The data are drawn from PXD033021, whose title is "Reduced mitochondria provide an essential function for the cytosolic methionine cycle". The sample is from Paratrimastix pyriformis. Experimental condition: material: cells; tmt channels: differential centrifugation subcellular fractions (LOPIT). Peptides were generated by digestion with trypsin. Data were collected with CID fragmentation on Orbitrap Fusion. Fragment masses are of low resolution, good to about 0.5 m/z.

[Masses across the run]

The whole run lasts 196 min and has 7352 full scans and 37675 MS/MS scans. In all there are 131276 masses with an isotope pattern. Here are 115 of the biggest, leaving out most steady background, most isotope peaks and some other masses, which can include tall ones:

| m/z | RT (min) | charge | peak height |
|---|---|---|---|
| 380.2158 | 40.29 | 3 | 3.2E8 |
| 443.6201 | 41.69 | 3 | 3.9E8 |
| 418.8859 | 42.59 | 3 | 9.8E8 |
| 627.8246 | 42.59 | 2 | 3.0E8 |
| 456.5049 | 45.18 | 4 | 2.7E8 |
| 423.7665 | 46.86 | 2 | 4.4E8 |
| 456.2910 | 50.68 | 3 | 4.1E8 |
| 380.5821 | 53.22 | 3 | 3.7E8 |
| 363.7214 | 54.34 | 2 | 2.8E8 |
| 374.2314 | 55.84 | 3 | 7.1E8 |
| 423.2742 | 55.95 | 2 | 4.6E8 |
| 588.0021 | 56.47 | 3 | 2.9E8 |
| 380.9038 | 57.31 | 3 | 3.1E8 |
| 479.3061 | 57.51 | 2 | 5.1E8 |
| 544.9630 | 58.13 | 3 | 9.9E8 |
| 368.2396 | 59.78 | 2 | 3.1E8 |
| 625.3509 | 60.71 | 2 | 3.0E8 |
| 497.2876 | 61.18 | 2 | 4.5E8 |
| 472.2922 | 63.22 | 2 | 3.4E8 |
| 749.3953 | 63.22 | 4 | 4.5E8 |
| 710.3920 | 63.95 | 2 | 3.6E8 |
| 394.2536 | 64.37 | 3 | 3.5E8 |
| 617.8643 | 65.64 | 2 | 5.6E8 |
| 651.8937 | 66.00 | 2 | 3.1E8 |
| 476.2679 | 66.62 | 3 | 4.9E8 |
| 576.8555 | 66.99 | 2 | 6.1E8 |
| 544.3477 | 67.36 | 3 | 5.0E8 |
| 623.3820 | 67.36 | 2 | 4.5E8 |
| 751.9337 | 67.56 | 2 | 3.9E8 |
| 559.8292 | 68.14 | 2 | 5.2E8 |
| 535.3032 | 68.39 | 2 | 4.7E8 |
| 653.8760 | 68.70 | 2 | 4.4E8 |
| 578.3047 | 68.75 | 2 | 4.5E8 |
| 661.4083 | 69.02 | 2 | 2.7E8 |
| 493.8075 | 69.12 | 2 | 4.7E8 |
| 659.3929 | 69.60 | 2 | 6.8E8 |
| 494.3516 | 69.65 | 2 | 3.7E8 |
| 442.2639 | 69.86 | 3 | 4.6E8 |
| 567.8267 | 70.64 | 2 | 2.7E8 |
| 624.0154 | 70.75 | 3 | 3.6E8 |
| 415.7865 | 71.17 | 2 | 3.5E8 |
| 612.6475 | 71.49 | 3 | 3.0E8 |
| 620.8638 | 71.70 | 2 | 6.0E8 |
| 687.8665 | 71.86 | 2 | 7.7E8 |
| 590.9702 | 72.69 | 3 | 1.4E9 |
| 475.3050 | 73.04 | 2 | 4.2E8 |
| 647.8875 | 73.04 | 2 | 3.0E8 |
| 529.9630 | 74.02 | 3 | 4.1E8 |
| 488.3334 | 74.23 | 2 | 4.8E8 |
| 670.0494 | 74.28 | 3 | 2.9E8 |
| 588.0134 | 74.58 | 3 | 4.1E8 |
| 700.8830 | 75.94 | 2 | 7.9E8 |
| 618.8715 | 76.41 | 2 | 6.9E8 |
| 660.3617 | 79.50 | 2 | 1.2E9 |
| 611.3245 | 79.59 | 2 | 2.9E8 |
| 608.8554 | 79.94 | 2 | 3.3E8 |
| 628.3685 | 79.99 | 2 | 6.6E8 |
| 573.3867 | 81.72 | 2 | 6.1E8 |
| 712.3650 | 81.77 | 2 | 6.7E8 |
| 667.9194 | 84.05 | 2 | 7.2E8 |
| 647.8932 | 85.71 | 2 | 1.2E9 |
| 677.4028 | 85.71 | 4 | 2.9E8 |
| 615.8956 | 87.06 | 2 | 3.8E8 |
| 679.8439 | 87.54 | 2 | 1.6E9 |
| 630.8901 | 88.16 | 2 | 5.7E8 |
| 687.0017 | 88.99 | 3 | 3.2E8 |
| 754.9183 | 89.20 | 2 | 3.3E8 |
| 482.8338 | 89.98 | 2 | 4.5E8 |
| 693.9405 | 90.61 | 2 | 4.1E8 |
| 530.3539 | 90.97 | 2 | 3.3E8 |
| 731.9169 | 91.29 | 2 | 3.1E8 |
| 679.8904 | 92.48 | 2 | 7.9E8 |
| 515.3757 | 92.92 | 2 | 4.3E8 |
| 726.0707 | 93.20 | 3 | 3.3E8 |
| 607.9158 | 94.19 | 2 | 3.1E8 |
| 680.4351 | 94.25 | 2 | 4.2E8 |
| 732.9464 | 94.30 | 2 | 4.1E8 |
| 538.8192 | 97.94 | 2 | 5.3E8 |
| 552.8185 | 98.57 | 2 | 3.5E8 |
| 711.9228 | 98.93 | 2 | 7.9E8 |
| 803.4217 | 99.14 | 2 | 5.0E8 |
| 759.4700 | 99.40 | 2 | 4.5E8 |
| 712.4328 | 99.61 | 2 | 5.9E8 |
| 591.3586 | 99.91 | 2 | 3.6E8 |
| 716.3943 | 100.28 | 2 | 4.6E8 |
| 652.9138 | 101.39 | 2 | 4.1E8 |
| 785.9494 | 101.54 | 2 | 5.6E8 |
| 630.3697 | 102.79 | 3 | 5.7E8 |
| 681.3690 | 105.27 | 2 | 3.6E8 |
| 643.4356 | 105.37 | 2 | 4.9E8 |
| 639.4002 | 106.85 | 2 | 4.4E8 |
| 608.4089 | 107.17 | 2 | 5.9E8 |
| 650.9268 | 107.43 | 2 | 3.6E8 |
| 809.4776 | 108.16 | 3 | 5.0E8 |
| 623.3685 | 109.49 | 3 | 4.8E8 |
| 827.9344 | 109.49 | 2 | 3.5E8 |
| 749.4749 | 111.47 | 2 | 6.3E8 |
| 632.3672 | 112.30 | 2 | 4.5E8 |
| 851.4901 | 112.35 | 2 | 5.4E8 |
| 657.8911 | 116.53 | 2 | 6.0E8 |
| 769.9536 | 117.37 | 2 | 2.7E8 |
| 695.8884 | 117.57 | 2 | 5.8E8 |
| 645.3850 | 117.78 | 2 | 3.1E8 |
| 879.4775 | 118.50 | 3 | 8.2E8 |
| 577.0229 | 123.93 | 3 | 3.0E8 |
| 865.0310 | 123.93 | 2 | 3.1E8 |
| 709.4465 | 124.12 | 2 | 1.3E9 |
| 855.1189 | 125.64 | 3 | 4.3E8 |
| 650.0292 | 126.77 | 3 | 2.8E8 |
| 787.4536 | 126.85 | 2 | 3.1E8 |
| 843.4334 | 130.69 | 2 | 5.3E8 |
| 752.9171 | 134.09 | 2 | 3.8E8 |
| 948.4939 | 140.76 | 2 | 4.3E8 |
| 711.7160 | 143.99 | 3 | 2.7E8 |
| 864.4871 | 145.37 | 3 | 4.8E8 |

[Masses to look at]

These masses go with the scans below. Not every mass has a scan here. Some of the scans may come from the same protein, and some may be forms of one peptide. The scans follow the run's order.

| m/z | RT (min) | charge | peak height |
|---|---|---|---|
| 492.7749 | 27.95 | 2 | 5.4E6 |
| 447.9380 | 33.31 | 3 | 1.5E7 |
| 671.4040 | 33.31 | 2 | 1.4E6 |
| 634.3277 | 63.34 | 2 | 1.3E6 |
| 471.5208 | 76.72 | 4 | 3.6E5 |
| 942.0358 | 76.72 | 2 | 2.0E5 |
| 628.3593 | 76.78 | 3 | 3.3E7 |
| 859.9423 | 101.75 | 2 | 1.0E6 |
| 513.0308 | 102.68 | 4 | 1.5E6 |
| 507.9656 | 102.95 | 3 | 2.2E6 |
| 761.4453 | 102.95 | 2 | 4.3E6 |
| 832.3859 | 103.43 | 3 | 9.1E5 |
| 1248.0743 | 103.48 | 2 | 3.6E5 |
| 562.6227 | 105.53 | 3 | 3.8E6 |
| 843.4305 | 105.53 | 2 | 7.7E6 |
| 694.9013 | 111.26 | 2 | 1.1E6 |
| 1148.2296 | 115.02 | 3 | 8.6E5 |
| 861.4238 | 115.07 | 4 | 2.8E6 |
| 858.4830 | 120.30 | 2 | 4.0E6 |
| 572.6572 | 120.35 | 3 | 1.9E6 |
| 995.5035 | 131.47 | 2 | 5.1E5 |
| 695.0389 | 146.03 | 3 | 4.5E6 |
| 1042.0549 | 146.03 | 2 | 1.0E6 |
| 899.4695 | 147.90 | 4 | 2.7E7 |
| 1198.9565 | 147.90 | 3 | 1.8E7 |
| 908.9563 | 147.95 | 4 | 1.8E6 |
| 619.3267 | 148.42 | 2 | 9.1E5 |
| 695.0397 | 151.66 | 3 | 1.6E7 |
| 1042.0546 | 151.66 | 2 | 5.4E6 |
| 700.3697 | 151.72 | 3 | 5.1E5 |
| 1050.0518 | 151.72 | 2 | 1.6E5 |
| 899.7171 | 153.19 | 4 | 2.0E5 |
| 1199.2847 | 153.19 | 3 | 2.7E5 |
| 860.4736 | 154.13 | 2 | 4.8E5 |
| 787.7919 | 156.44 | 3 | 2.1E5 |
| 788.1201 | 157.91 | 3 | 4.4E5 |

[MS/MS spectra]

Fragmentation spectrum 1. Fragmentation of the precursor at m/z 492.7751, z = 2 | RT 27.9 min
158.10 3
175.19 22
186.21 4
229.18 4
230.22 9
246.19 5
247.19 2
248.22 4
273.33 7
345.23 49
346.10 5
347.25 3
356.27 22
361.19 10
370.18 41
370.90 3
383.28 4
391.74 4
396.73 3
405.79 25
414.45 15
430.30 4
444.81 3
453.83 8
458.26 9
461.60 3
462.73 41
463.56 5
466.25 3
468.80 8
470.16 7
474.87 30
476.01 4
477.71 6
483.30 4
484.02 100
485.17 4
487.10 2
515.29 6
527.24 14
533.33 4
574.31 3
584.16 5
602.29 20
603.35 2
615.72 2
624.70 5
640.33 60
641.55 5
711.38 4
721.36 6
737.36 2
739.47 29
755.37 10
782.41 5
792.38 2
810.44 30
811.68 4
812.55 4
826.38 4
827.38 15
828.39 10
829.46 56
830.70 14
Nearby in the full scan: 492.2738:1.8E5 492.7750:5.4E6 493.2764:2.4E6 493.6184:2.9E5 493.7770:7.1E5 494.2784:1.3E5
Best match: [TMT6plex]-DLGSHAR 99%
From: Citrate lyase alpha chain (PAPYR_9652, A0ABQ8U7X2)
Matched peaks: 175.19 is y1, 246.19 is y2, 383.28 is y3, 470.16 is y4, 527.24 is y5, 640.33 is y6, 345.23 is b1, 458.26 is b2, 515.29 is b3, 602.29 is b4, 739.47 is b5, 370.18 is b5(2+), 810.44 is b6, 405.79 is b6(2+), 158.10 is y1-NH3, 229.18 is y2-NH3, 721.36 is b5-H2O, 792.38 is b6-H2O, 430.30 is a2, 574.31 is a4, 711.38 is a5, 782.41 is a6, 484.02 is precursor-H2O(2+), 603.35 is b4 M+1

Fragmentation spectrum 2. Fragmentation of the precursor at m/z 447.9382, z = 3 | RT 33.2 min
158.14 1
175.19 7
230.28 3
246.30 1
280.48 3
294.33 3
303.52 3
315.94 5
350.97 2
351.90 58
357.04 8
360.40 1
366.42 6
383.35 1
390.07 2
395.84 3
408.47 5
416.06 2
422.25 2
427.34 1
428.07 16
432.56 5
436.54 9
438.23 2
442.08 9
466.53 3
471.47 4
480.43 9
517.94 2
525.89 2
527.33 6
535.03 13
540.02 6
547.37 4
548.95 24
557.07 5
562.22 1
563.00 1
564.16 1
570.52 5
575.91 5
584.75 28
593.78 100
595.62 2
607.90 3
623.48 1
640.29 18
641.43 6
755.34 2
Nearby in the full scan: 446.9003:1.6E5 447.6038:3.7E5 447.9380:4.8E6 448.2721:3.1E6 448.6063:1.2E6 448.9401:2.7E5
Relative to scan 1, this peptide measures about 357.26 Da heavier. Shared peaks include that scan's y1, y5 and y6. Moved by the same mass, divided by the ion's charge: that scan's b5(2+) to 548.95 (b6(2+) here), b6(2+) to 584.75 (b7(2+) here).
Best match: [TMT6plex]-K[TMT6plex]DLGSHAR 99%
From: Citrate lyase alpha chain (PAPYR_9652, A0ABQ8U7X2)
Matched peaks: 175.19 is y1, 527.33 is y5, 640.29 is y6, 294.33 is b1(2+), 351.90 is b2(2+), 408.47 is b3(2+), 436.54 is b4(2+), 480.43 is b5(2+), 548.95 is b6(2+), 584.75 is b7(2+), 428.07 is b4-H2O(2+), 442.08 is precursor-H2O(3+), 641.43 is y6 M+1

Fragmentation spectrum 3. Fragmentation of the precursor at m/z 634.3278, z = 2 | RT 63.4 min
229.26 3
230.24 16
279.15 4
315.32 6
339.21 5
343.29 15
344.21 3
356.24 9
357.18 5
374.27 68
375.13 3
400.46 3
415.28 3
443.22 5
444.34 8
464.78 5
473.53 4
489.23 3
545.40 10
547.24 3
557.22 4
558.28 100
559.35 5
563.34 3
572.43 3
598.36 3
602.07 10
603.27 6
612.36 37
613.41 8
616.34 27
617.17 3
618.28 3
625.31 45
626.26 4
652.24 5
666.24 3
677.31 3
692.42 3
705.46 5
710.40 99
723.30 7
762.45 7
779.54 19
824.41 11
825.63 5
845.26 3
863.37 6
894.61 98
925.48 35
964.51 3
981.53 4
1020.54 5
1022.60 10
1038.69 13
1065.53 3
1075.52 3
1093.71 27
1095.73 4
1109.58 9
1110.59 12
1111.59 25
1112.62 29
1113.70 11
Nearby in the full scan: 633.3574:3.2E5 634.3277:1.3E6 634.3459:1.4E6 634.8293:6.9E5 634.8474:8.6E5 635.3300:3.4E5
Best match: [TMT6plex]-GGVDFGTTER 99%
From: Citrate lyase alpha chain (PAPYR_9652, A0ABQ8U7X2)
Matched peaks: 563.34 is y5, 710.40 is y6, 981.53 is y9, 443.22 is b3, 558.28 is b4, 705.46 is b5, 762.45 is b6, 863.37 is b7, 1093.71 is b9, 489.23 is y4-NH3, 545.40 is y5-H2O, 692.42 is y6-H2O, 1075.52 is b9-H2O, 415.28 is a3, 625.31 is precursor-H2O(2+), 559.35 is b4 M+1

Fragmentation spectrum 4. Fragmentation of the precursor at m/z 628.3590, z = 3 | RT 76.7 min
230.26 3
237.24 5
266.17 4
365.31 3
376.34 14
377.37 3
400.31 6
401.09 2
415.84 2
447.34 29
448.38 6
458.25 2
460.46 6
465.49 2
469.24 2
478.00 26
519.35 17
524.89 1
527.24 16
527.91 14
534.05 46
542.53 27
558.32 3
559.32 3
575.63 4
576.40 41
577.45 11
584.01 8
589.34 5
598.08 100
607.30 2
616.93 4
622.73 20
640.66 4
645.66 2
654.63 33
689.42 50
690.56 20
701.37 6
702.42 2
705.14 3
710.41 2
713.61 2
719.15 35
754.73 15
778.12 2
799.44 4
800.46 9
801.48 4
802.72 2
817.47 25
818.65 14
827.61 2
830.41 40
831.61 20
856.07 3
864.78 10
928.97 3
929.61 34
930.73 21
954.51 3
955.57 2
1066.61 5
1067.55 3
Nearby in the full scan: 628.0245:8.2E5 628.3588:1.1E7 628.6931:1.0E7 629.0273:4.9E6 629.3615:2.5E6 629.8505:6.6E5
Best match: [TMT6plex]-VETAAEVHQLEAK[TMT6plex] 99%
From: Citrate lyase alpha chain (PAPYR_9652, A0ABQ8U7X2)
Matched peaks: 376.34 is y1, 447.34 is y2, 576.40 is y3, 689.42 is y4, 817.47 is y5, 954.51 is y6, 478.00 is y6(2+), 527.24 is y7(2+), 713.61 is y11(2+), 778.12 is y12(2+), 458.25 is b2, 701.37 is b5, 830.41 is b6, 929.61 is b7, 1066.61 is b8, 534.05 is b8(2+), 598.08 is b9(2+), 654.63 is b10(2+), 719.15 is b11(2+), 754.73 is b12(2+), 558.32 is y3-H2O, 799.44 is y5-H2O, 800.46 is y5-NH3, 622.73 is precursor-H2O(3+), 377.37 is y1 M+1, 448.38 is y2 M+1, 577.45 is y3 M+1, 690.56 is y4 M+1, 702.42 is b5 M+1, 801.48 is y5-NH3 M+1, 818.65 is y5 M+1, 831.61 is b6 M+1, 930.73 is b7 M+1, 955.57 is y6 M+1, 1067.55 is b8 M+1

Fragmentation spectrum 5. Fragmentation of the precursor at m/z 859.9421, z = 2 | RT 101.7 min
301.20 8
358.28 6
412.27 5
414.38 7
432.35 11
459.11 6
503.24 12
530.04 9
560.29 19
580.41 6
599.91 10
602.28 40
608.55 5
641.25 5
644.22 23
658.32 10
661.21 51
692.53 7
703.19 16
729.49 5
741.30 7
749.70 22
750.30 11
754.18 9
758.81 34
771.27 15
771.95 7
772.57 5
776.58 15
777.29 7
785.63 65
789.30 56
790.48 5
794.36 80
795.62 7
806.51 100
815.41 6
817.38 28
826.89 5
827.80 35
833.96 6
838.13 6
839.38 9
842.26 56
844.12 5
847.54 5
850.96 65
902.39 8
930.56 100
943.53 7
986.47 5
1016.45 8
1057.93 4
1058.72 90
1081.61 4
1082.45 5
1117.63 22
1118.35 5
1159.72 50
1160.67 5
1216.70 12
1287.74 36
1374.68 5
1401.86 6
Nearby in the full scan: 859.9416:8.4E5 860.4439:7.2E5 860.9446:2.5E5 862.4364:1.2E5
Best match: [TMT6plex]-DGTVTNIQTGANDAL 99%
From: Citrate lyase alpha chain (PAPYR_9652, A0ABQ8U7X2)
Matched peaks: 432.35 is y4, 560.29 is y6, 661.21 is y7, 789.30 is y8, 902.39 is y9, 1016.45 is y10, 1117.63 is y11, 1374.68 is y14, 602.28 is b4, 703.19 is b5, 817.38 is b6, 930.56 is b7, 1058.72 is b8, 1159.72 is b9, 1287.74 is b11, 1401.86 is b12, 301.20 is y3-NH3, 644.22 is y7-NH3, 771.27 is y8-H2O, 503.24 is y5 or b3, 1216.70 is y12 or b10, 850.96 is precursor-H2O(2+), 790.48 is y8 M+1, 1160.67 is b9 M+1

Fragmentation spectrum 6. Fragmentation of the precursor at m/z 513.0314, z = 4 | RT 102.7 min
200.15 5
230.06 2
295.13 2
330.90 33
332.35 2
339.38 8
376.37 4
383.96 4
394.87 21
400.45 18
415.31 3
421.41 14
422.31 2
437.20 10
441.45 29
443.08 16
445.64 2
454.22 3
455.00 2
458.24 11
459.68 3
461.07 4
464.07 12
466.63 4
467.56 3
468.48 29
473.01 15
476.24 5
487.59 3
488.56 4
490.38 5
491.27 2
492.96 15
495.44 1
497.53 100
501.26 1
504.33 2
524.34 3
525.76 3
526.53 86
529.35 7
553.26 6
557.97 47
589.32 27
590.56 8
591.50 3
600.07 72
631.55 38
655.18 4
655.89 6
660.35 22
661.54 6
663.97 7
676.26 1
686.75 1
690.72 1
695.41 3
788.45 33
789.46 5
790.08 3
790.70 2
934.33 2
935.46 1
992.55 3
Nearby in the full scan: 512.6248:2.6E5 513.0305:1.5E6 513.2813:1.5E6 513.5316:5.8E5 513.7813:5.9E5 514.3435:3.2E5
Best match: [TMT6plex]-DMLAQFGLNGIHM[Oxidation]K[TMT6plex] 99%
From: Citrate lyase alpha chain (PAPYR_9652, A0ABQ8U7X2)
Matched peaks: 376.37 is y1, 473.01 is y6(2+), 529.35 is y7(2+), 557.97 is y8(2+), 631.55 is y9(2+), 421.41 is y9(3+), 464.07 is y10(3+), 476.24 is b2, 589.32 is b3, 788.45 is b5, 394.87 is b5(2+), 468.48 is b6(2+), 992.55 is b7, 553.26 is b8(2+), 458.24 is b2-H2O, 330.90 is y3(2+) or b4(2+), 660.35 is y3 or b4, 789.46 is b5 M+1

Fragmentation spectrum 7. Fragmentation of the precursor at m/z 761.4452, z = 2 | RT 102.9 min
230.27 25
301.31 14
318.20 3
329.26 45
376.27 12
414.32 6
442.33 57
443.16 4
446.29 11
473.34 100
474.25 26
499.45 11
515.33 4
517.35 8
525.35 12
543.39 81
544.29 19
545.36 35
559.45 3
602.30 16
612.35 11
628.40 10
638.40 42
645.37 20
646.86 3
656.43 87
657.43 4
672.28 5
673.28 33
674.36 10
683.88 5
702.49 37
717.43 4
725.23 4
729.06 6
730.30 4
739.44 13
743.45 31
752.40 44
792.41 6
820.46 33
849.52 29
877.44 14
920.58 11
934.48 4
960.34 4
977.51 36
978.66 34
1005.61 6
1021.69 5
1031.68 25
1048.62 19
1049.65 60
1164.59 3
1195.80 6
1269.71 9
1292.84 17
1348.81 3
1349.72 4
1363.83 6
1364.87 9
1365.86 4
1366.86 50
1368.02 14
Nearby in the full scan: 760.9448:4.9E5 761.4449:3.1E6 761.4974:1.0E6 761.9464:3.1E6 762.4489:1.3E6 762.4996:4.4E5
Best match: [TMT6plex]-PFAGAFGTAPK[TMT6plex] 99%
From: Citrate lyase alpha chain (PAPYR_9652, A0ABQ8U7X2)
Matched peaks: 376.27 is y1, 473.34 is y2, 645.37 is y4, 702.49 is y5, 849.52 is y6, 920.58 is y7, 977.51 is y8, 1048.62 is y9, 1195.80 is y10, 474.25 is b2, 545.36 is b3, 602.30 is b4, 673.28 is b5, 820.46 is b6, 877.44 is b7, 1049.65 is b9, 628.40 is y4-NH3, 446.29 is a2, 517.35 is a3, 792.41 is a6, 1031.68 is y9-NH3 or b9-H2O, 752.40 is precursor-H2O(2+), 674.36 is b5 M+1

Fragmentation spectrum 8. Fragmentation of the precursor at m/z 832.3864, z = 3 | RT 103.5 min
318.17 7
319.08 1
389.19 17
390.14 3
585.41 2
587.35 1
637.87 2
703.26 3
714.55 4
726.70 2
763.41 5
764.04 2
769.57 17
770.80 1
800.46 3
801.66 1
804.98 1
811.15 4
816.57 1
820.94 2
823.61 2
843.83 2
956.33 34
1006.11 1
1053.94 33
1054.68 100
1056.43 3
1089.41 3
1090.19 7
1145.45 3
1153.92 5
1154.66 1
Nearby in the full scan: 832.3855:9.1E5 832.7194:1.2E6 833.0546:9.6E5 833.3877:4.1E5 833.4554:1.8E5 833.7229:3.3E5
Best match: [Acetyl]-M[Oxidation]QAPVPQPVEDHGDYWVNAAGR 90%
From: Citrate lyase alpha chain (PAPYR_9652, A0ABQ8U7X2)
Matched peaks: 587.35 is y6, 956.33 is y17(2+), 1053.94 is y19(2+), 703.26 is y19(3+), 1153.92 is y21(2+), 769.57 is y21(3+), 318.17 is b2, 389.19 is b3, 585.41 is b5, 390.14 is b3 M+1

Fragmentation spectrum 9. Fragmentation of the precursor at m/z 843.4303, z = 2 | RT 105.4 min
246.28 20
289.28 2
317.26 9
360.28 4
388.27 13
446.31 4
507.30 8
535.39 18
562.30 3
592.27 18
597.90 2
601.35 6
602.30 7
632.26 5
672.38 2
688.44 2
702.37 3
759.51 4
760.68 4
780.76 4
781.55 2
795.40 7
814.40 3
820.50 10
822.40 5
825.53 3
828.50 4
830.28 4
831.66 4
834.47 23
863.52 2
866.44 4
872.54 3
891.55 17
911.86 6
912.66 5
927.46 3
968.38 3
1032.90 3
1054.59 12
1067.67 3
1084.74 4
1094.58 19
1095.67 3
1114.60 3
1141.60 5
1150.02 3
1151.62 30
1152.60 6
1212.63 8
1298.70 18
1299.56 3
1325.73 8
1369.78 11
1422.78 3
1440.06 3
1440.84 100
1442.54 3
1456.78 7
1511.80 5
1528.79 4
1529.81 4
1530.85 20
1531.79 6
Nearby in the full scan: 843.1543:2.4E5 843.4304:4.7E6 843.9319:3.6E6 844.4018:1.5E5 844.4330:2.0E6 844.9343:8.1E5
Best match: [TMT6plex]-SAFGPMAYSAIDAR 99%
From: Citrate lyase alpha chain (PAPYR_9652, A0ABQ8U7X2)
Matched peaks: 246.28 is y2, 632.26 is y6, 795.40 is y7, 866.44 is y8, 1094.58 is y10, 1151.62 is y11, 1298.70 is y12, 1369.78 is y13, 317.26 is b1, 388.27 is b2, 535.39 is b3, 592.27 is b4, 820.50 is b6, 891.55 is b7, 1054.59 is b8, 1141.60 is b9, 1212.63 is b10, 1325.73 is b11, 1440.84 is b12, 1511.80 is b13, 672.38 is b5-NH3, 1422.78 is b12-H2O, 289.28 is a1, 360.28 is a2, 507.30 is a3, 863.52 is a7, 834.47 is precursor-H2O(2+), 1095.67 is y10 M+1, 1152.60 is y11 M+1, 1299.56 is y12 M+1

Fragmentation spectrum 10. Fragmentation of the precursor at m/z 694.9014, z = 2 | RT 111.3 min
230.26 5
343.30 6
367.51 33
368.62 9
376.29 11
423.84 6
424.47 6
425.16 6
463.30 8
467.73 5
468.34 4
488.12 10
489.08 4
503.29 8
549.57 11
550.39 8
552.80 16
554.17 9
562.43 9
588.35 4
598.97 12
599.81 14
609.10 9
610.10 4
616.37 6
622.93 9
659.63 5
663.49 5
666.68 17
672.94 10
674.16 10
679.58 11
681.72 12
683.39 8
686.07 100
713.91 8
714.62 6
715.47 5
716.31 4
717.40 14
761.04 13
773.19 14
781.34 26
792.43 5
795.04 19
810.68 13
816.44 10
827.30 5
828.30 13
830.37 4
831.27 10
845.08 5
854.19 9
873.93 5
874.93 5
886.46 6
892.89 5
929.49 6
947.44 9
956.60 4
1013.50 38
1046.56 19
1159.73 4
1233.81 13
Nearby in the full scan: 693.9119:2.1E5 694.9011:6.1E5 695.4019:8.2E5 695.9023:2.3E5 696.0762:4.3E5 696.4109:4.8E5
Best match: [TMT6plex]-LC[Carbamidomethyl]IVTMPVAR 99%
From: Citrate lyase alpha chain (PAPYR_9652, A0ABQ8U7X2)
Matched peaks: 674.16 is y6, 773.19 is y7, 886.46 is y8, 1046.56 is y9, 343.30 is b1, 503.29 is b2, 616.37 is b3, 816.44 is b5, 947.44 is b6, 425.16 is y4-NH3, 929.49 is b6-H2O, 588.35 is a3, 686.07 is precursor-H2O(2+)

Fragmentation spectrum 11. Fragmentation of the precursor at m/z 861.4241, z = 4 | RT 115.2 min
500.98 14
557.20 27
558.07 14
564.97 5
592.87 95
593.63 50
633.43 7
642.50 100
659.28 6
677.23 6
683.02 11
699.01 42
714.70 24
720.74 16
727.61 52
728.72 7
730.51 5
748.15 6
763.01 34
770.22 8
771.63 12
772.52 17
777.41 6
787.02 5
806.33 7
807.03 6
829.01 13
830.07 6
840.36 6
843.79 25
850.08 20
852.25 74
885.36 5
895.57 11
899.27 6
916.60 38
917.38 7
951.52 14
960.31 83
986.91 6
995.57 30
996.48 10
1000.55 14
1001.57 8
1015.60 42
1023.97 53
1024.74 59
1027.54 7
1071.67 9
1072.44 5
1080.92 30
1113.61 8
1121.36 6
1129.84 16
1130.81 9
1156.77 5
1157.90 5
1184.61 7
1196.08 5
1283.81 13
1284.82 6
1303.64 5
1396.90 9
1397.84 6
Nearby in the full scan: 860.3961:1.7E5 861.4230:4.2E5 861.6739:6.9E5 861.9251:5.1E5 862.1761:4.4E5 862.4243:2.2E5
Best match: [TMT6plex]-EGDIQIDIAVIGASEC[Carbamidomethyl]DNQGNC[Carbamidomethyl]NGLHGK[TMT6plex] 99%
From: Citrate lyase alpha chain (PAPYR_9652, A0ABQ8U7X2)
Matched peaks: 564.97 is y8(2+), 916.60 is y14(2+), 960.31 is y15(2+), 995.57 is y16(2+), 1023.97 is y17(2+), 683.02 is y17(3+), 1080.92 is y18(2+), 720.74 is y18(3+), 772.52 is b5, 1000.55 is b7, 500.98 is b7(2+), 1113.61 is b8, 1184.61 is b9, 1283.81 is b10, 642.50 is b10(2+), 1396.90 is b11, 699.01 is b11(2+), 727.61 is b12(2+), 1071.67 is y18-H2O(2+), 714.70 is y11(2+) or y18-H2O(3+), 1129.84 is b19(2+) or y19(2+), 1001.57 is b7 M+1, 1284.82 is b10 M+1, 1397.84 is b11 M+1

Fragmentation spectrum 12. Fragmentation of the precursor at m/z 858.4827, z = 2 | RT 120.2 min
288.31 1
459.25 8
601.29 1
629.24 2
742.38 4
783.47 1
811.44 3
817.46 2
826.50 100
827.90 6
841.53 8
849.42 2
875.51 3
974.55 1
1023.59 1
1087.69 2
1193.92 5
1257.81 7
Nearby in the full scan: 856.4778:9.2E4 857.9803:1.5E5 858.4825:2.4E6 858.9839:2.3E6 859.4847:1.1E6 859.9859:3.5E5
Best match: [TMT6plex]-GGDGILVPTIM[Oxidation]ELR 90%
From: Citrate lyase alpha chain (PAPYR_9652, A0ABQ8U7X2)
Matched peaks: 288.31 is y2, 875.51 is y7, 974.55 is y8, 1087.69 is y9, 1257.81 is y11, 459.25 is b3, 742.38 is b6, 841.53 is b7, 849.42 is precursor-H2O(2+)

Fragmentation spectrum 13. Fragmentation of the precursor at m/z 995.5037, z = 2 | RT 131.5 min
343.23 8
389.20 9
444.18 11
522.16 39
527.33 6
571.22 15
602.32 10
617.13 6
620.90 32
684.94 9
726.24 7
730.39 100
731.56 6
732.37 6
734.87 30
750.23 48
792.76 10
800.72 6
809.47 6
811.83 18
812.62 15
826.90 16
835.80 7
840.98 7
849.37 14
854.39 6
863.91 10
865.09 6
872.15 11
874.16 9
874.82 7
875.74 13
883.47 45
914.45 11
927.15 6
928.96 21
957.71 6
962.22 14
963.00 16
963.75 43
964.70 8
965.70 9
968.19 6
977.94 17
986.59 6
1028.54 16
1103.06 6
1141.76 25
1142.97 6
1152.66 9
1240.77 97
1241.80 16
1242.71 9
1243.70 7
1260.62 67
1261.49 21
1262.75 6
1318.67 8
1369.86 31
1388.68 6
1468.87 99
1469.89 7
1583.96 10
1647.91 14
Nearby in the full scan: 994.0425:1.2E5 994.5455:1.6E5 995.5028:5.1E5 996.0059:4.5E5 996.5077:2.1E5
Best match: [TMT6plex]-ITTGQPSNLVEVDC[Carbamidomethyl]LD 99%
From: Citrate lyase alpha chain (PAPYR_9652, A0ABQ8U7X2)
Matched peaks: 522.16 is y4, 750.23 is y6, 849.37 is y7, 962.22 is y8, 1260.62 is y11, 1388.68 is y12, 1647.91 is y15, 343.23 is b1, 444.18 is b2, 602.32 is b4, 730.39 is b5, 914.45 is b7, 1028.54 is b8, 1141.76 is b9, 1240.77 is b10, 1369.86 is b11, 1468.87 is b12, 1583.96 is b13, 389.20 is y3-H2O, 732.37 is y6-H2O, 527.33 is b3-H2O, 809.47 is b6-H2O, 986.59 is precursor-H2O(2+), 731.56 is b5 M+1, 1241.80 is b10 M+1, 1261.49 is y11 M+1, 1469.89 is b12 M+1

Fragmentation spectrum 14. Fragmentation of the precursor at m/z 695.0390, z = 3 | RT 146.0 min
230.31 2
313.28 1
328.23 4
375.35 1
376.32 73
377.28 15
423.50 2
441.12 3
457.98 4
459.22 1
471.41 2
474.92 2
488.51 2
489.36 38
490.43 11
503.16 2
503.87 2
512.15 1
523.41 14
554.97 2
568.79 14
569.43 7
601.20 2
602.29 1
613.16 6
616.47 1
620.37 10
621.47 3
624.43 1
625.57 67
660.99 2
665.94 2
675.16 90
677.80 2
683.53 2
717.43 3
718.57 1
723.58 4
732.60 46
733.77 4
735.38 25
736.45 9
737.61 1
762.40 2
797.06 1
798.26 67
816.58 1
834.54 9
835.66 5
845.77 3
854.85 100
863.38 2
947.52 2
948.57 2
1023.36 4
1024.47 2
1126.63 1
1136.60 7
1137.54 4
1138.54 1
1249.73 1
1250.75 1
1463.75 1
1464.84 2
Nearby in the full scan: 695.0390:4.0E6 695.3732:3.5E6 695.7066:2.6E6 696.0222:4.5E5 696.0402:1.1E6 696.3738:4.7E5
Best match: [TMT6plex]-MAN[Deamidated]GGTTC[Carbamidomethyl]ILVDMLK[TMT6plex] 90%
From: Citrate lyase alpha chain (PAPYR_9652, A0ABQ8U7X2)
Matched peaks: 376.32 is y1, 489.36 is y2, 620.37 is y3, 735.38 is y4, 834.54 is y5, 947.52 is y6, 762.40 is b6, 863.38 is b7, 1023.36 is b8, 1136.60 is b9, 568.79 is b9(2+), 625.57 is b10(2+), 675.16 is b11(2+), 1463.75 is b12, 732.60 is b12(2+), 798.26 is b13(2+), 854.85 is b14(2+), 717.43 is y4-H2O, 503.16 is b8-H2O(2+), 665.94 is b11-H2O(2+), 723.58 is b12-H2O(2+), 377.28 is y1 M+1, 490.43 is y2 M+1, 621.47 is y3 M+1, 718.57 is y4-H2O M+1, 736.45 is y4 M+1, 835.66 is y5 M+1, 1024.47 is b8 M+1, 1137.54 is b9 M+1

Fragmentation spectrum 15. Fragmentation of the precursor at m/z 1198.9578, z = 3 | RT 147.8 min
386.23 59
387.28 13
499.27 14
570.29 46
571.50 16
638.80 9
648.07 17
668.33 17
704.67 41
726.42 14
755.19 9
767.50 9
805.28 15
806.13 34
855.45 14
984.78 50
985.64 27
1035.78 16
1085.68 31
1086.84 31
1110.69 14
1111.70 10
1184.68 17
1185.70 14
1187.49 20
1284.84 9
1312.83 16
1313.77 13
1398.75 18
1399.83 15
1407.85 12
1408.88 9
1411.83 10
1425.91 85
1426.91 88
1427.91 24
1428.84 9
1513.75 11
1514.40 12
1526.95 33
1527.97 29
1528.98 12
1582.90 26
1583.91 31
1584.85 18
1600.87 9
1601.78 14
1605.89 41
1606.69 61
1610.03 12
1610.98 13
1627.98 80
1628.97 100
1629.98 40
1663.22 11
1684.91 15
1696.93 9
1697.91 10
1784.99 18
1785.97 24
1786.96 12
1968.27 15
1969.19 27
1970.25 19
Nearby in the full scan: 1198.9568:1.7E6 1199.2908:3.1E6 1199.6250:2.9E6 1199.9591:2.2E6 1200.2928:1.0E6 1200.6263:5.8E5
Best match: [TMT6plex]-ANPGVVDEVTTITTPGEC[Carbamidomethyl]IGAVVTEEGVAINPR 99%
From: Citrate lyase alpha chain (PAPYR_9652, A0ABQ8U7X2)
Matched peaks: 386.23 is y3, 499.27 is y4, 570.29 is y5, 726.42 is y7, 855.45 is y8, 1085.68 is y10, 1184.68 is y11, 1411.83 is y14, 1684.91 is y16, 984.78 is y19(2+), 767.50 is b6, 1110.69 is b9, 1312.83 is b11, 1425.91 is b12, 1526.95 is b13, 1627.98 is b14, 1407.85 is b12-H2O, 1610.03 is b14-H2O, 1610.98 is b14-NH3, 1284.84 is a11, 1513.75 is y29(2+) or b28(2+), 387.28 is y3 M+1, 1111.70 is b9 M+1, 1185.70 is y11 M+1, 1313.77 is b11 M+1, 1527.97 is b13 M+1, 1628.97 is b14 M+1

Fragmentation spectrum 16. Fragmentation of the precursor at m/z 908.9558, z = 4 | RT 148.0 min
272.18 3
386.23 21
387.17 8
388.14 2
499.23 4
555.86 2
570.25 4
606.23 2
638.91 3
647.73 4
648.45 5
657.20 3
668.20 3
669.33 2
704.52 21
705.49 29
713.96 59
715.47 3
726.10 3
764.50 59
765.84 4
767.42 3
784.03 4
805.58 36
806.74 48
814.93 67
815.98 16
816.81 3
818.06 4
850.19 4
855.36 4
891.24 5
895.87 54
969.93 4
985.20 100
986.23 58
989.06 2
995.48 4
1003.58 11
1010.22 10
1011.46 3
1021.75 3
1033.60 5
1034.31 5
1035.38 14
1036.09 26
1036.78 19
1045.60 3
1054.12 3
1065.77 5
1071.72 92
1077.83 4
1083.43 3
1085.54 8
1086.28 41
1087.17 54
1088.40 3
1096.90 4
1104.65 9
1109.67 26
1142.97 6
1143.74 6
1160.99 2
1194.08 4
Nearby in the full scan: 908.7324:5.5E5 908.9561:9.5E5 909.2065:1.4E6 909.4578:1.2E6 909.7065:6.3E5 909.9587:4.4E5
Best match: [TMT6plex]-ANPGVVDEVTTITTPGEC[Carbamidomethyl]IGAVVTEEGVAINPR plus a calcium ion in place of two protons (+37.947 Da), site not determined 40%; alternatively anything else 60%
From: Citrate lyase alpha chain (PAPYR_9652, A0ABQ8U7X2), if the peptide is right
Matched peaks: 272.18 is y2, 386.23 is y3, 499.23 is y4, 570.25 is y5, 855.36 is y8, 1085.54 is y10, 1003.58 is y19(2+), 1054.12 is y20(2+), 1104.65 is y21(2+), 1160.99 is y22(2+), 767.42 is b6

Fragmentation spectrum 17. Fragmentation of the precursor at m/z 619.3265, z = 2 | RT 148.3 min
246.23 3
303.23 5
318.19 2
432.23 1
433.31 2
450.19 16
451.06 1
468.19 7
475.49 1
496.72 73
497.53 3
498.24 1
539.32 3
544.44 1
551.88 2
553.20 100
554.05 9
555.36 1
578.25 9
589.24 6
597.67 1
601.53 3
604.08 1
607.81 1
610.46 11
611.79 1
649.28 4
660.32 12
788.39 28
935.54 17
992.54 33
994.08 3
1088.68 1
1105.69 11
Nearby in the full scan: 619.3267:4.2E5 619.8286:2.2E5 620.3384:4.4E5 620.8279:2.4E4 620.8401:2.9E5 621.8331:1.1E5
Against scan 6, this peptide measures about 811.46 Da lighter. The peaks in common include that scan's b3, b5 and b7.
Best match: [TMT6plex]-DMLAQFGLN 99%
From: Citrate lyase alpha chain (PAPYR_9652, A0ABQ8U7X2)
Matched peaks: 246.23 is y2, 303.23 is y3, 450.19 is y4, 578.25 is y5, 649.28 is y6, 589.24 is b3, 660.32 is b4, 788.39 is b5, 935.54 is b6, 992.54 is b7, 1105.69 is b8, 433.31 is y4-NH3, 610.46 is precursor-H2O(2+), 451.06 is y4 M+1

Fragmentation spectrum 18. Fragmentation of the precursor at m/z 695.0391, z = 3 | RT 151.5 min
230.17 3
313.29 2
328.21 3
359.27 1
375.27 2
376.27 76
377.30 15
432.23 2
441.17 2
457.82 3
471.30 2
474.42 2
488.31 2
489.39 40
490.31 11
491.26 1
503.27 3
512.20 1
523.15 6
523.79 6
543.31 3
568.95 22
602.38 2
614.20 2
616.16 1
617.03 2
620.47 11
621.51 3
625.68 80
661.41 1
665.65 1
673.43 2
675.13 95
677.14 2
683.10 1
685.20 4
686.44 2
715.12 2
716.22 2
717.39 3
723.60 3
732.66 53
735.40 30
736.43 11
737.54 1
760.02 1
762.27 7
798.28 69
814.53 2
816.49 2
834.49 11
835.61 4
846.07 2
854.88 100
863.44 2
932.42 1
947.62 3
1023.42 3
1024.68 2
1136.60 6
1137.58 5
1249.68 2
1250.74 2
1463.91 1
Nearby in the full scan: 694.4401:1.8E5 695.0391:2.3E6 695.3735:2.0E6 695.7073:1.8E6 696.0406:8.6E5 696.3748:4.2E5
Same precursor as scan 14, but 6 min later. The peaks in common include scan 14's b13(2+), b14(2+), y1, y2, y3, y4, y5 and y6.
Best match: [TMT6plex]-MAN[Deamidated]GGTTC[Carbamidomethyl]ILVDMLK[TMT6plex] 90%
From: Citrate lyase alpha chain (PAPYR_9652, A0ABQ8U7X2)
Matched peaks: 376.27 is y1, 489.39 is y2, 620.47 is y3, 735.40 is y4, 834.49 is y5, 947.62 is y6, 474.42 is y6(2+), 432.23 is b2, 762.27 is b6, 863.44 is b7, 1023.42 is b8, 1136.60 is b9, 568.95 is b9(2+), 625.68 is b10(2+), 675.13 is b11(2+), 732.66 is b12(2+), 798.28 is b13(2+), 854.88 is b14(2+), 717.39 is y4-H2O, 503.27 is b8-H2O(2+), 723.60 is b12-H2O(2+), 377.30 is y1 M+1, 490.31 is y2 M+1, 621.51 is y3 M+1, 736.43 is y4 M+1, 835.61 is y5 M+1, 1137.58 is b9 M+1

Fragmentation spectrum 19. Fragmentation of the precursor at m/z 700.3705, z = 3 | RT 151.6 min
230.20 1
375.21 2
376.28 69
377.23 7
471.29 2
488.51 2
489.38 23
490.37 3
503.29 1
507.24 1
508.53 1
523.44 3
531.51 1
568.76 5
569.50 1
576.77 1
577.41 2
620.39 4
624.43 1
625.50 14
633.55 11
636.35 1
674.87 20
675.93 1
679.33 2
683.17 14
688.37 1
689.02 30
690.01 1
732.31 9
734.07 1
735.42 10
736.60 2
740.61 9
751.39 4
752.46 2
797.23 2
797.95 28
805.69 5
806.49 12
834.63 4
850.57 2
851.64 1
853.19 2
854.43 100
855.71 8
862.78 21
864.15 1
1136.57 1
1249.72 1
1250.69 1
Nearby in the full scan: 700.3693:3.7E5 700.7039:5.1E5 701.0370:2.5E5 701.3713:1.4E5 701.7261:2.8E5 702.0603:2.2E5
Compared with scan 18, this peptide measures about 15.99 Da heavier. The peaks in common include scan 18's b9, b9(2+), b10(2+), b11(2+), b12(2+), y1 and y2. Shifted by that mass, divided by the ion's charge: that scan's b14(2+) to 862.78, y4 to 751.39.
Best match: [TMT6plex]-MAN[Deamidated]GGTTC[Carbamidomethyl]ILVDM[Oxidation]LK[TMT6plex] 85%; alternatively anything else 15%
From: Citrate lyase alpha chain (PAPYR_9652, A0ABQ8U7X2)
Matched peaks: 376.28 is y1, 489.38 is y2, 751.39 is y4, 834.63 is y13(2+), 1136.57 is b9, 568.76 is b9(2+), 625.50 is b10(2+), 674.87 is b11(2+), 732.31 is b12(2+), 805.69 is b13(2+), 862.78 is b14(2+), 377.23 is y1 M+1, 490.37 is y2 M+1, 752.46 is y4 M+1

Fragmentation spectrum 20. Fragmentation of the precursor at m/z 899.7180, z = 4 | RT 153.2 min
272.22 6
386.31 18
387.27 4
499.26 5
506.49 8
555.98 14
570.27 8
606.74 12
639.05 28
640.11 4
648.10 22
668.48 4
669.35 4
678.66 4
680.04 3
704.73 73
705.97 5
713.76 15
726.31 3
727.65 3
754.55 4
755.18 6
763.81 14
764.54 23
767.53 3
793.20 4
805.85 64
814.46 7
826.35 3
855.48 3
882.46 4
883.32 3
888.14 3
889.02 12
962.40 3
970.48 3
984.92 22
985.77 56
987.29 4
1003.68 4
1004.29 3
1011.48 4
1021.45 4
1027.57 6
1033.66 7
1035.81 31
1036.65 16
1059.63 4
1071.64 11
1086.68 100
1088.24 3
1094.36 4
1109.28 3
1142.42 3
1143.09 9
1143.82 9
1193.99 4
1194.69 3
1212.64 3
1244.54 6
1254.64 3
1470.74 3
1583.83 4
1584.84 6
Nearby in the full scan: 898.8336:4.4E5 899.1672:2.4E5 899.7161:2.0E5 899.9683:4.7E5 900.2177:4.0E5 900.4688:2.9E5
Best match: [TMT6plex]-ANPGVVDEVTTITTPGEC[Carbamidomethyl]IGAVVTEEGVAINPR selected as M+1 90%
From: Citrate lyase alpha chain (PAPYR_9652, A0ABQ8U7X2)
Matched peaks: 272.22 is y2, 386.31 is y3, 499.26 is y4, 570.27 is y5, 669.35 is y6, 726.31 is y7, 855.48 is y8, 984.92 is y19(2+), 1142.42 is y22(2+), 668.48 is b5, 767.53 is b6, 882.46 is b7, 1011.48 is b8, 555.98 is b9(2+), 606.74 is b10(2+), 713.76 is b12(2+), 1194.69 is b10-NH3

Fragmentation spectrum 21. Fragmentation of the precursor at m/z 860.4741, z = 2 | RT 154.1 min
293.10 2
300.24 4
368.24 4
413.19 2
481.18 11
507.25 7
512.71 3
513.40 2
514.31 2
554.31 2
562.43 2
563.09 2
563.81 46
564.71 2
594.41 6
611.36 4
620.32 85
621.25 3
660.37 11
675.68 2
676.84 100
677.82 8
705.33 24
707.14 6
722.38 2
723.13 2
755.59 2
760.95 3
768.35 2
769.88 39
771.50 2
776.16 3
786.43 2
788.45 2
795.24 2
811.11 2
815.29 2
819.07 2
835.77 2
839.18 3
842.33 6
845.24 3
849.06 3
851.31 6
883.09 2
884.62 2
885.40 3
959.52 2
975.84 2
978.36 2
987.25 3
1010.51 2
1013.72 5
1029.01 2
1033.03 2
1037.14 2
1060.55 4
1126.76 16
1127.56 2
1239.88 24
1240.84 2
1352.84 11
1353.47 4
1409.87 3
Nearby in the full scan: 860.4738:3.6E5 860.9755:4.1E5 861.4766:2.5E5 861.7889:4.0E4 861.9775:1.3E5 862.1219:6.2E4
Best match: [TMT6plex]-LTTDPQQLLIGEY 99%
From: Citrate lyase alpha chain (PAPYR_9652, A0ABQ8U7X2)
Matched peaks: 368.24 is y3, 481.18 is y4, 594.41 is y5, 1060.55 is y9, 660.37 is b4, 885.40 is b6, 1013.72 is b7, 1126.76 is b8, 1239.88 is b9, 1352.84 is b10, 1409.87 is b11, 1127.56 is b8 M+1, 1240.84 is b9 M+1

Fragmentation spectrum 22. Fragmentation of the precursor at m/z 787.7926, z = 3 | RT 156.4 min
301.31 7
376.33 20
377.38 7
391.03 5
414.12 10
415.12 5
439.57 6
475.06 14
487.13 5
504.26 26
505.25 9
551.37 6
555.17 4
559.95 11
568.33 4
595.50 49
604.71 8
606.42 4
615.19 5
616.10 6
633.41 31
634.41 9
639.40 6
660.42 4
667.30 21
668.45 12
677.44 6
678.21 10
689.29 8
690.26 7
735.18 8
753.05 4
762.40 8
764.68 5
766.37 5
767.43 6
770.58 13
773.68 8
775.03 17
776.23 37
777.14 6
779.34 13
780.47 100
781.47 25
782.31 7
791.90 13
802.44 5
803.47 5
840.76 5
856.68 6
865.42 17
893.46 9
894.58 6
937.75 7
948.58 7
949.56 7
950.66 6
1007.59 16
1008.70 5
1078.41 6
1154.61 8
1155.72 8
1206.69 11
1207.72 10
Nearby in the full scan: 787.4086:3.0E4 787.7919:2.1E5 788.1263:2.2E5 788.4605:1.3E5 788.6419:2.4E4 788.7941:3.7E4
Best match: [TMT6plex]-ALPGVIPASTAFNLFEQK[TMT6plex] 99%
From: Citrate lyase alpha chain (PAPYR_9652, A0ABQ8U7X2)
Matched peaks: 376.33 is y1, 504.26 is y2, 633.41 is y3, 893.46 is y5, 1007.59 is y6, 1154.61 is y7, 301.31 is b1, 414.12 is b2, 568.33 is b4, 667.30 is b5, 948.58 is b8, 678.21 is b12(2+), 865.42 is b15(2+), 559.95 is b10-H2O(2+), 595.50 is b11-H2O(2+), 639.40 is a5, 780.47 is y4 or b6, 791.90 is y12(2+) or b14(2+), 377.38 is y1 M+1, 505.25 is y2 M+1, 634.41 is y3 M+1, 668.45 is b5 M+1, 894.58 is y5 M+1, 1008.70 is y6 M+1

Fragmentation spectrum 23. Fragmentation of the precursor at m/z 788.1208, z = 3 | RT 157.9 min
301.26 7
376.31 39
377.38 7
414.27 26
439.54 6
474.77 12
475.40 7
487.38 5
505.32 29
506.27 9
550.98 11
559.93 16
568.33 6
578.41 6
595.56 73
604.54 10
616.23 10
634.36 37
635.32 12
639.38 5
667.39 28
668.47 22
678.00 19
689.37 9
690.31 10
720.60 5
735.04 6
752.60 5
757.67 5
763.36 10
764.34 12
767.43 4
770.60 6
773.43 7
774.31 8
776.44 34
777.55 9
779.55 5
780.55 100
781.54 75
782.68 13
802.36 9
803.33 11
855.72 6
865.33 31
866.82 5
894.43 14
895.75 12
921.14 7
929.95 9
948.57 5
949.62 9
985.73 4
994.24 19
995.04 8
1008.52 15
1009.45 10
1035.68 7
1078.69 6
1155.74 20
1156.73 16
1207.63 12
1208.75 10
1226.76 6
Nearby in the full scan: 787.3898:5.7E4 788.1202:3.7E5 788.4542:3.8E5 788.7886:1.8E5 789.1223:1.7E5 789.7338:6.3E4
Compared with scan 22, this peptide measures about 0.98 Da heavier. Recurring here: that scan's b1, b2, b4, b5, b8, b12(2+), b15(2+) and y1.
Best match: [TMT6plex]-ALPGVIPASTAFNLFEQ[Deamidated]K[TMT6plex] 99%
From: Citrate lyase alpha chain (PAPYR_9652, A0ABQ8U7X2)
Matched peaks: 376.31 is y1, 505.32 is y2, 634.36 is y3, 894.43 is y5, 1008.52 is y6, 1155.74 is y7, 578.41 is y7(2+), 1226.76 is y8, 301.26 is b1, 414.27 is b2, 568.33 is b4, 667.39 is b5, 780.55 is b6, 948.57 is b8, 474.77 is b8(2+), 1035.68 is b9, 1207.63 is b11, 604.54 is b11(2+), 678.00 is b12(2+), 865.33 is b15(2+), 929.95 is b16(2+), 994.24 is b17(2+), 487.38 is y2-H2O, 764.34 is y4-NH3, 559.93 is b10-H2O(2+), 595.56 is b11-H2O(2+), 377.38 is y1 M+1, 506.27 is y2 M+1, 635.32 is y3 M+1, 1009.45 is y6 M+1, 1156.73 is y7 M+1, 1208.75 is b11 M+1

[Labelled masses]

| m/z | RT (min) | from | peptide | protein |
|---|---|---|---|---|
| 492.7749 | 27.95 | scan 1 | [TMT6plex]-DLGSHAR | Citrate lyase alpha chain (A0ABQ8U7X2) |
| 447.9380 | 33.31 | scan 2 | [TMT6plex]-K[TMT6plex]DLGSHAR | Citrate lyase alpha chain (A0ABQ8U7X2) |
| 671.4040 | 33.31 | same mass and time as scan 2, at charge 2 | [TMT6plex]-K[TMT6plex]DLGSHAR | Citrate lyase alpha chain (A0ABQ8U7X2) |
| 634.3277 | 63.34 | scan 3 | [TMT6plex]-GGVDFGTTER | Citrate lyase alpha chain (A0ABQ8U7X2) |
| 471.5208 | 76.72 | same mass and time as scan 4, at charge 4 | [TMT6plex]-VETAAEVHQLEAK[TMT6plex] | Citrate lyase alpha chain (A0ABQ8U7X2) |
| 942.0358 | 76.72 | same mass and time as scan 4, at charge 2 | [TMT6plex]-VETAAEVHQLEAK[TMT6plex] | Citrate lyase alpha chain (A0ABQ8U7X2) |
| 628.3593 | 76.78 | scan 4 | [TMT6plex]-VETAAEVHQLEAK[TMT6plex] | Citrate lyase alpha chain (A0ABQ8U7X2) |
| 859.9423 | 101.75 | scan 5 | [TMT6plex]-DGTVTNIQTGANDAL | Citrate lyase alpha chain (A0ABQ8U7X2) |
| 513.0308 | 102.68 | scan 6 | [TMT6plex]-DMLAQFGLNGIHM[Oxidation]K[TMT6plex] | Citrate lyase alpha chain (A0ABQ8U7X2) |
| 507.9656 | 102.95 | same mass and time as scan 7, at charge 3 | [TMT6plex]-PFAGAFGTAPK[TMT6plex] | Citrate lyase alpha chain (A0ABQ8U7X2) |
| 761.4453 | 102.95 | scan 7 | [TMT6plex]-PFAGAFGTAPK[TMT6plex] | Citrate lyase alpha chain (A0ABQ8U7X2) |
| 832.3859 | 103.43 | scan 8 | [Acetyl]-M[Oxidation]QAPVPQPVEDHGDYWVNAAGR | Citrate lyase alpha chain (A0ABQ8U7X2) |
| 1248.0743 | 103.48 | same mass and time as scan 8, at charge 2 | [Acetyl]-M[Oxidation]QAPVPQPVEDHGDYWVNAAGR | Citrate lyase alpha chain (A0ABQ8U7X2) |
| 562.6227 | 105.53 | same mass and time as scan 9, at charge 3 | [TMT6plex]-SAFGPMAYSAIDAR | Citrate lyase alpha chain (A0ABQ8U7X2) |
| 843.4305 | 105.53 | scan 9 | [TMT6plex]-SAFGPMAYSAIDAR | Citrate lyase alpha chain (A0ABQ8U7X2) |
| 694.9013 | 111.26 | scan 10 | [TMT6plex]-LC[Carbamidomethyl]IVTMPVAR | Citrate lyase alpha chain (A0ABQ8U7X2) |
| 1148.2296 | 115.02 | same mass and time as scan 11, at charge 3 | [TMT6plex]-EGDIQIDIAVIGASEC[Carbamidomethyl]DNQGNC[Carbamidomethyl]NGLHGK[TMT6plex] | Citrate lyase alpha chain (A0ABQ8U7X2) |
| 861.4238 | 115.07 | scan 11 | [TMT6plex]-EGDIQIDIAVIGASEC[Carbamidomethyl]DNQGNC[Carbamidomethyl]NGLHGK[TMT6plex] | Citrate lyase alpha chain (A0ABQ8U7X2) |
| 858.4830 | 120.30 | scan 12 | [TMT6plex]-GGDGILVPTIM[Oxidation]ELR | Citrate lyase alpha chain (A0ABQ8U7X2) |
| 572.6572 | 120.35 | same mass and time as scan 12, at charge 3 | [TMT6plex]-GGDGILVPTIM[Oxidation]ELR | Citrate lyase alpha chain (A0ABQ8U7X2) |
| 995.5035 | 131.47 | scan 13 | [TMT6plex]-ITTGQPSNLVEVDC[Carbamidomethyl]LD | Citrate lyase alpha chain (A0ABQ8U7X2) |
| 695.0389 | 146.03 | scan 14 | [TMT6plex]-MAN[Deamidated]GGTTC[Carbamidomethyl]ILVDMLK[TMT6plex] | Citrate lyase alpha chain (A0ABQ8U7X2) |
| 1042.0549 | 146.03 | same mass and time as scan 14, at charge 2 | [TMT6plex]-MAN[Deamidated]GGTTC[Carbamidomethyl]ILVDMLK[TMT6plex] | Citrate lyase alpha chain (A0ABQ8U7X2) |
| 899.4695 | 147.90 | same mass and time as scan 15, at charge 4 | [TMT6plex]-ANPGVVDEVTTITTPGEC[Carbamidomethyl]IGAVVTEEGVAINPR | Citrate lyase alpha chain (A0ABQ8U7X2) |
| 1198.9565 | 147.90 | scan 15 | [TMT6plex]-ANPGVVDEVTTITTPGEC[Carbamidomethyl]IGAVVTEEGVAINPR | Citrate lyase alpha chain (A0ABQ8U7X2) |
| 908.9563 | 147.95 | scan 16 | [TMT6plex]-ANPGVVDEVTTITTPGEC[Carbamidomethyl]IGAVVTEEGVAINPR, carrying a calcium ion in place of two protons (+37.947 Da) at an undetermined site (only a guess) | Citrate lyase alpha chain (A0ABQ8U7X2), if the peptide is right |
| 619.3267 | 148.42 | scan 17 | [TMT6plex]-DMLAQFGLN | Citrate lyase alpha chain (A0ABQ8U7X2) |
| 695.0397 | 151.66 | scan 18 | [TMT6plex]-MAN[Deamidated]GGTTC[Carbamidomethyl]ILVDMLK[TMT6plex] | Citrate lyase alpha chain (A0ABQ8U7X2) |
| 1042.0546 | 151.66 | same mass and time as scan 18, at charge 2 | [TMT6plex]-MAN[Deamidated]GGTTC[Carbamidomethyl]ILVDMLK[TMT6plex] | Citrate lyase alpha chain (A0ABQ8U7X2) |
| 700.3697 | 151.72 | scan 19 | [TMT6plex]-MAN[Deamidated]GGTTC[Carbamidomethyl]ILVDM[Oxidation]LK[TMT6plex] | Citrate lyase alpha chain (A0ABQ8U7X2) |
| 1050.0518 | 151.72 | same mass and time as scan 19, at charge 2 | [TMT6plex]-MAN[Deamidated]GGTTC[Carbamidomethyl]ILVDM[Oxidation]LK[TMT6plex] | Citrate lyase alpha chain (A0ABQ8U7X2) |
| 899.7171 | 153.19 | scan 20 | [TMT6plex]-ANPGVVDEVTTITTPGEC[Carbamidomethyl]IGAVVTEEGVAINPR selected as M+1 | Citrate lyase alpha chain (A0ABQ8U7X2) |
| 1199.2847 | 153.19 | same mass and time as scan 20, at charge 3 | [TMT6plex]-ANPGVVDEVTTITTPGEC[Carbamidomethyl]IGAVVTEEGVAINPR selected as M+1 | Citrate lyase alpha chain (A0ABQ8U7X2) |
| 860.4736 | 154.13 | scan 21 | [TMT6plex]-LTTDPQQLLIGEY | Citrate lyase alpha chain (A0ABQ8U7X2) |
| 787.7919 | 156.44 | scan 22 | [TMT6plex]-ALPGVIPASTAFNLFEQK[TMT6plex] | Citrate lyase alpha chain (A0ABQ8U7X2) |
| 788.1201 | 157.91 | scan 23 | [TMT6plex]-ALPGVIPASTAFNLFEQ[Deamidated]K[TMT6plex] | Citrate lyase alpha chain (A0ABQ8U7X2) |

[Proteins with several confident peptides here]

- Scans 1, 2, 3, 4, 5, 6, 7, 8, 9, 10, 11, 12, 13, 14, 15, 17, 18, 19, 20, 21, 22 and 23: 18 peptides of Citrate lyase alpha chain (PAPYR_9652, A0ABQ8U7X2). These scans cover residues 1-22, 36-46, 95-108, 135-149, 176-217, 266-278, 323-337, 428-437, 439-471, 596-603, 606-621, 637-650, 672-689, 752-761 and 793-805 of its 1005 residues. Scan 16 may belong here too.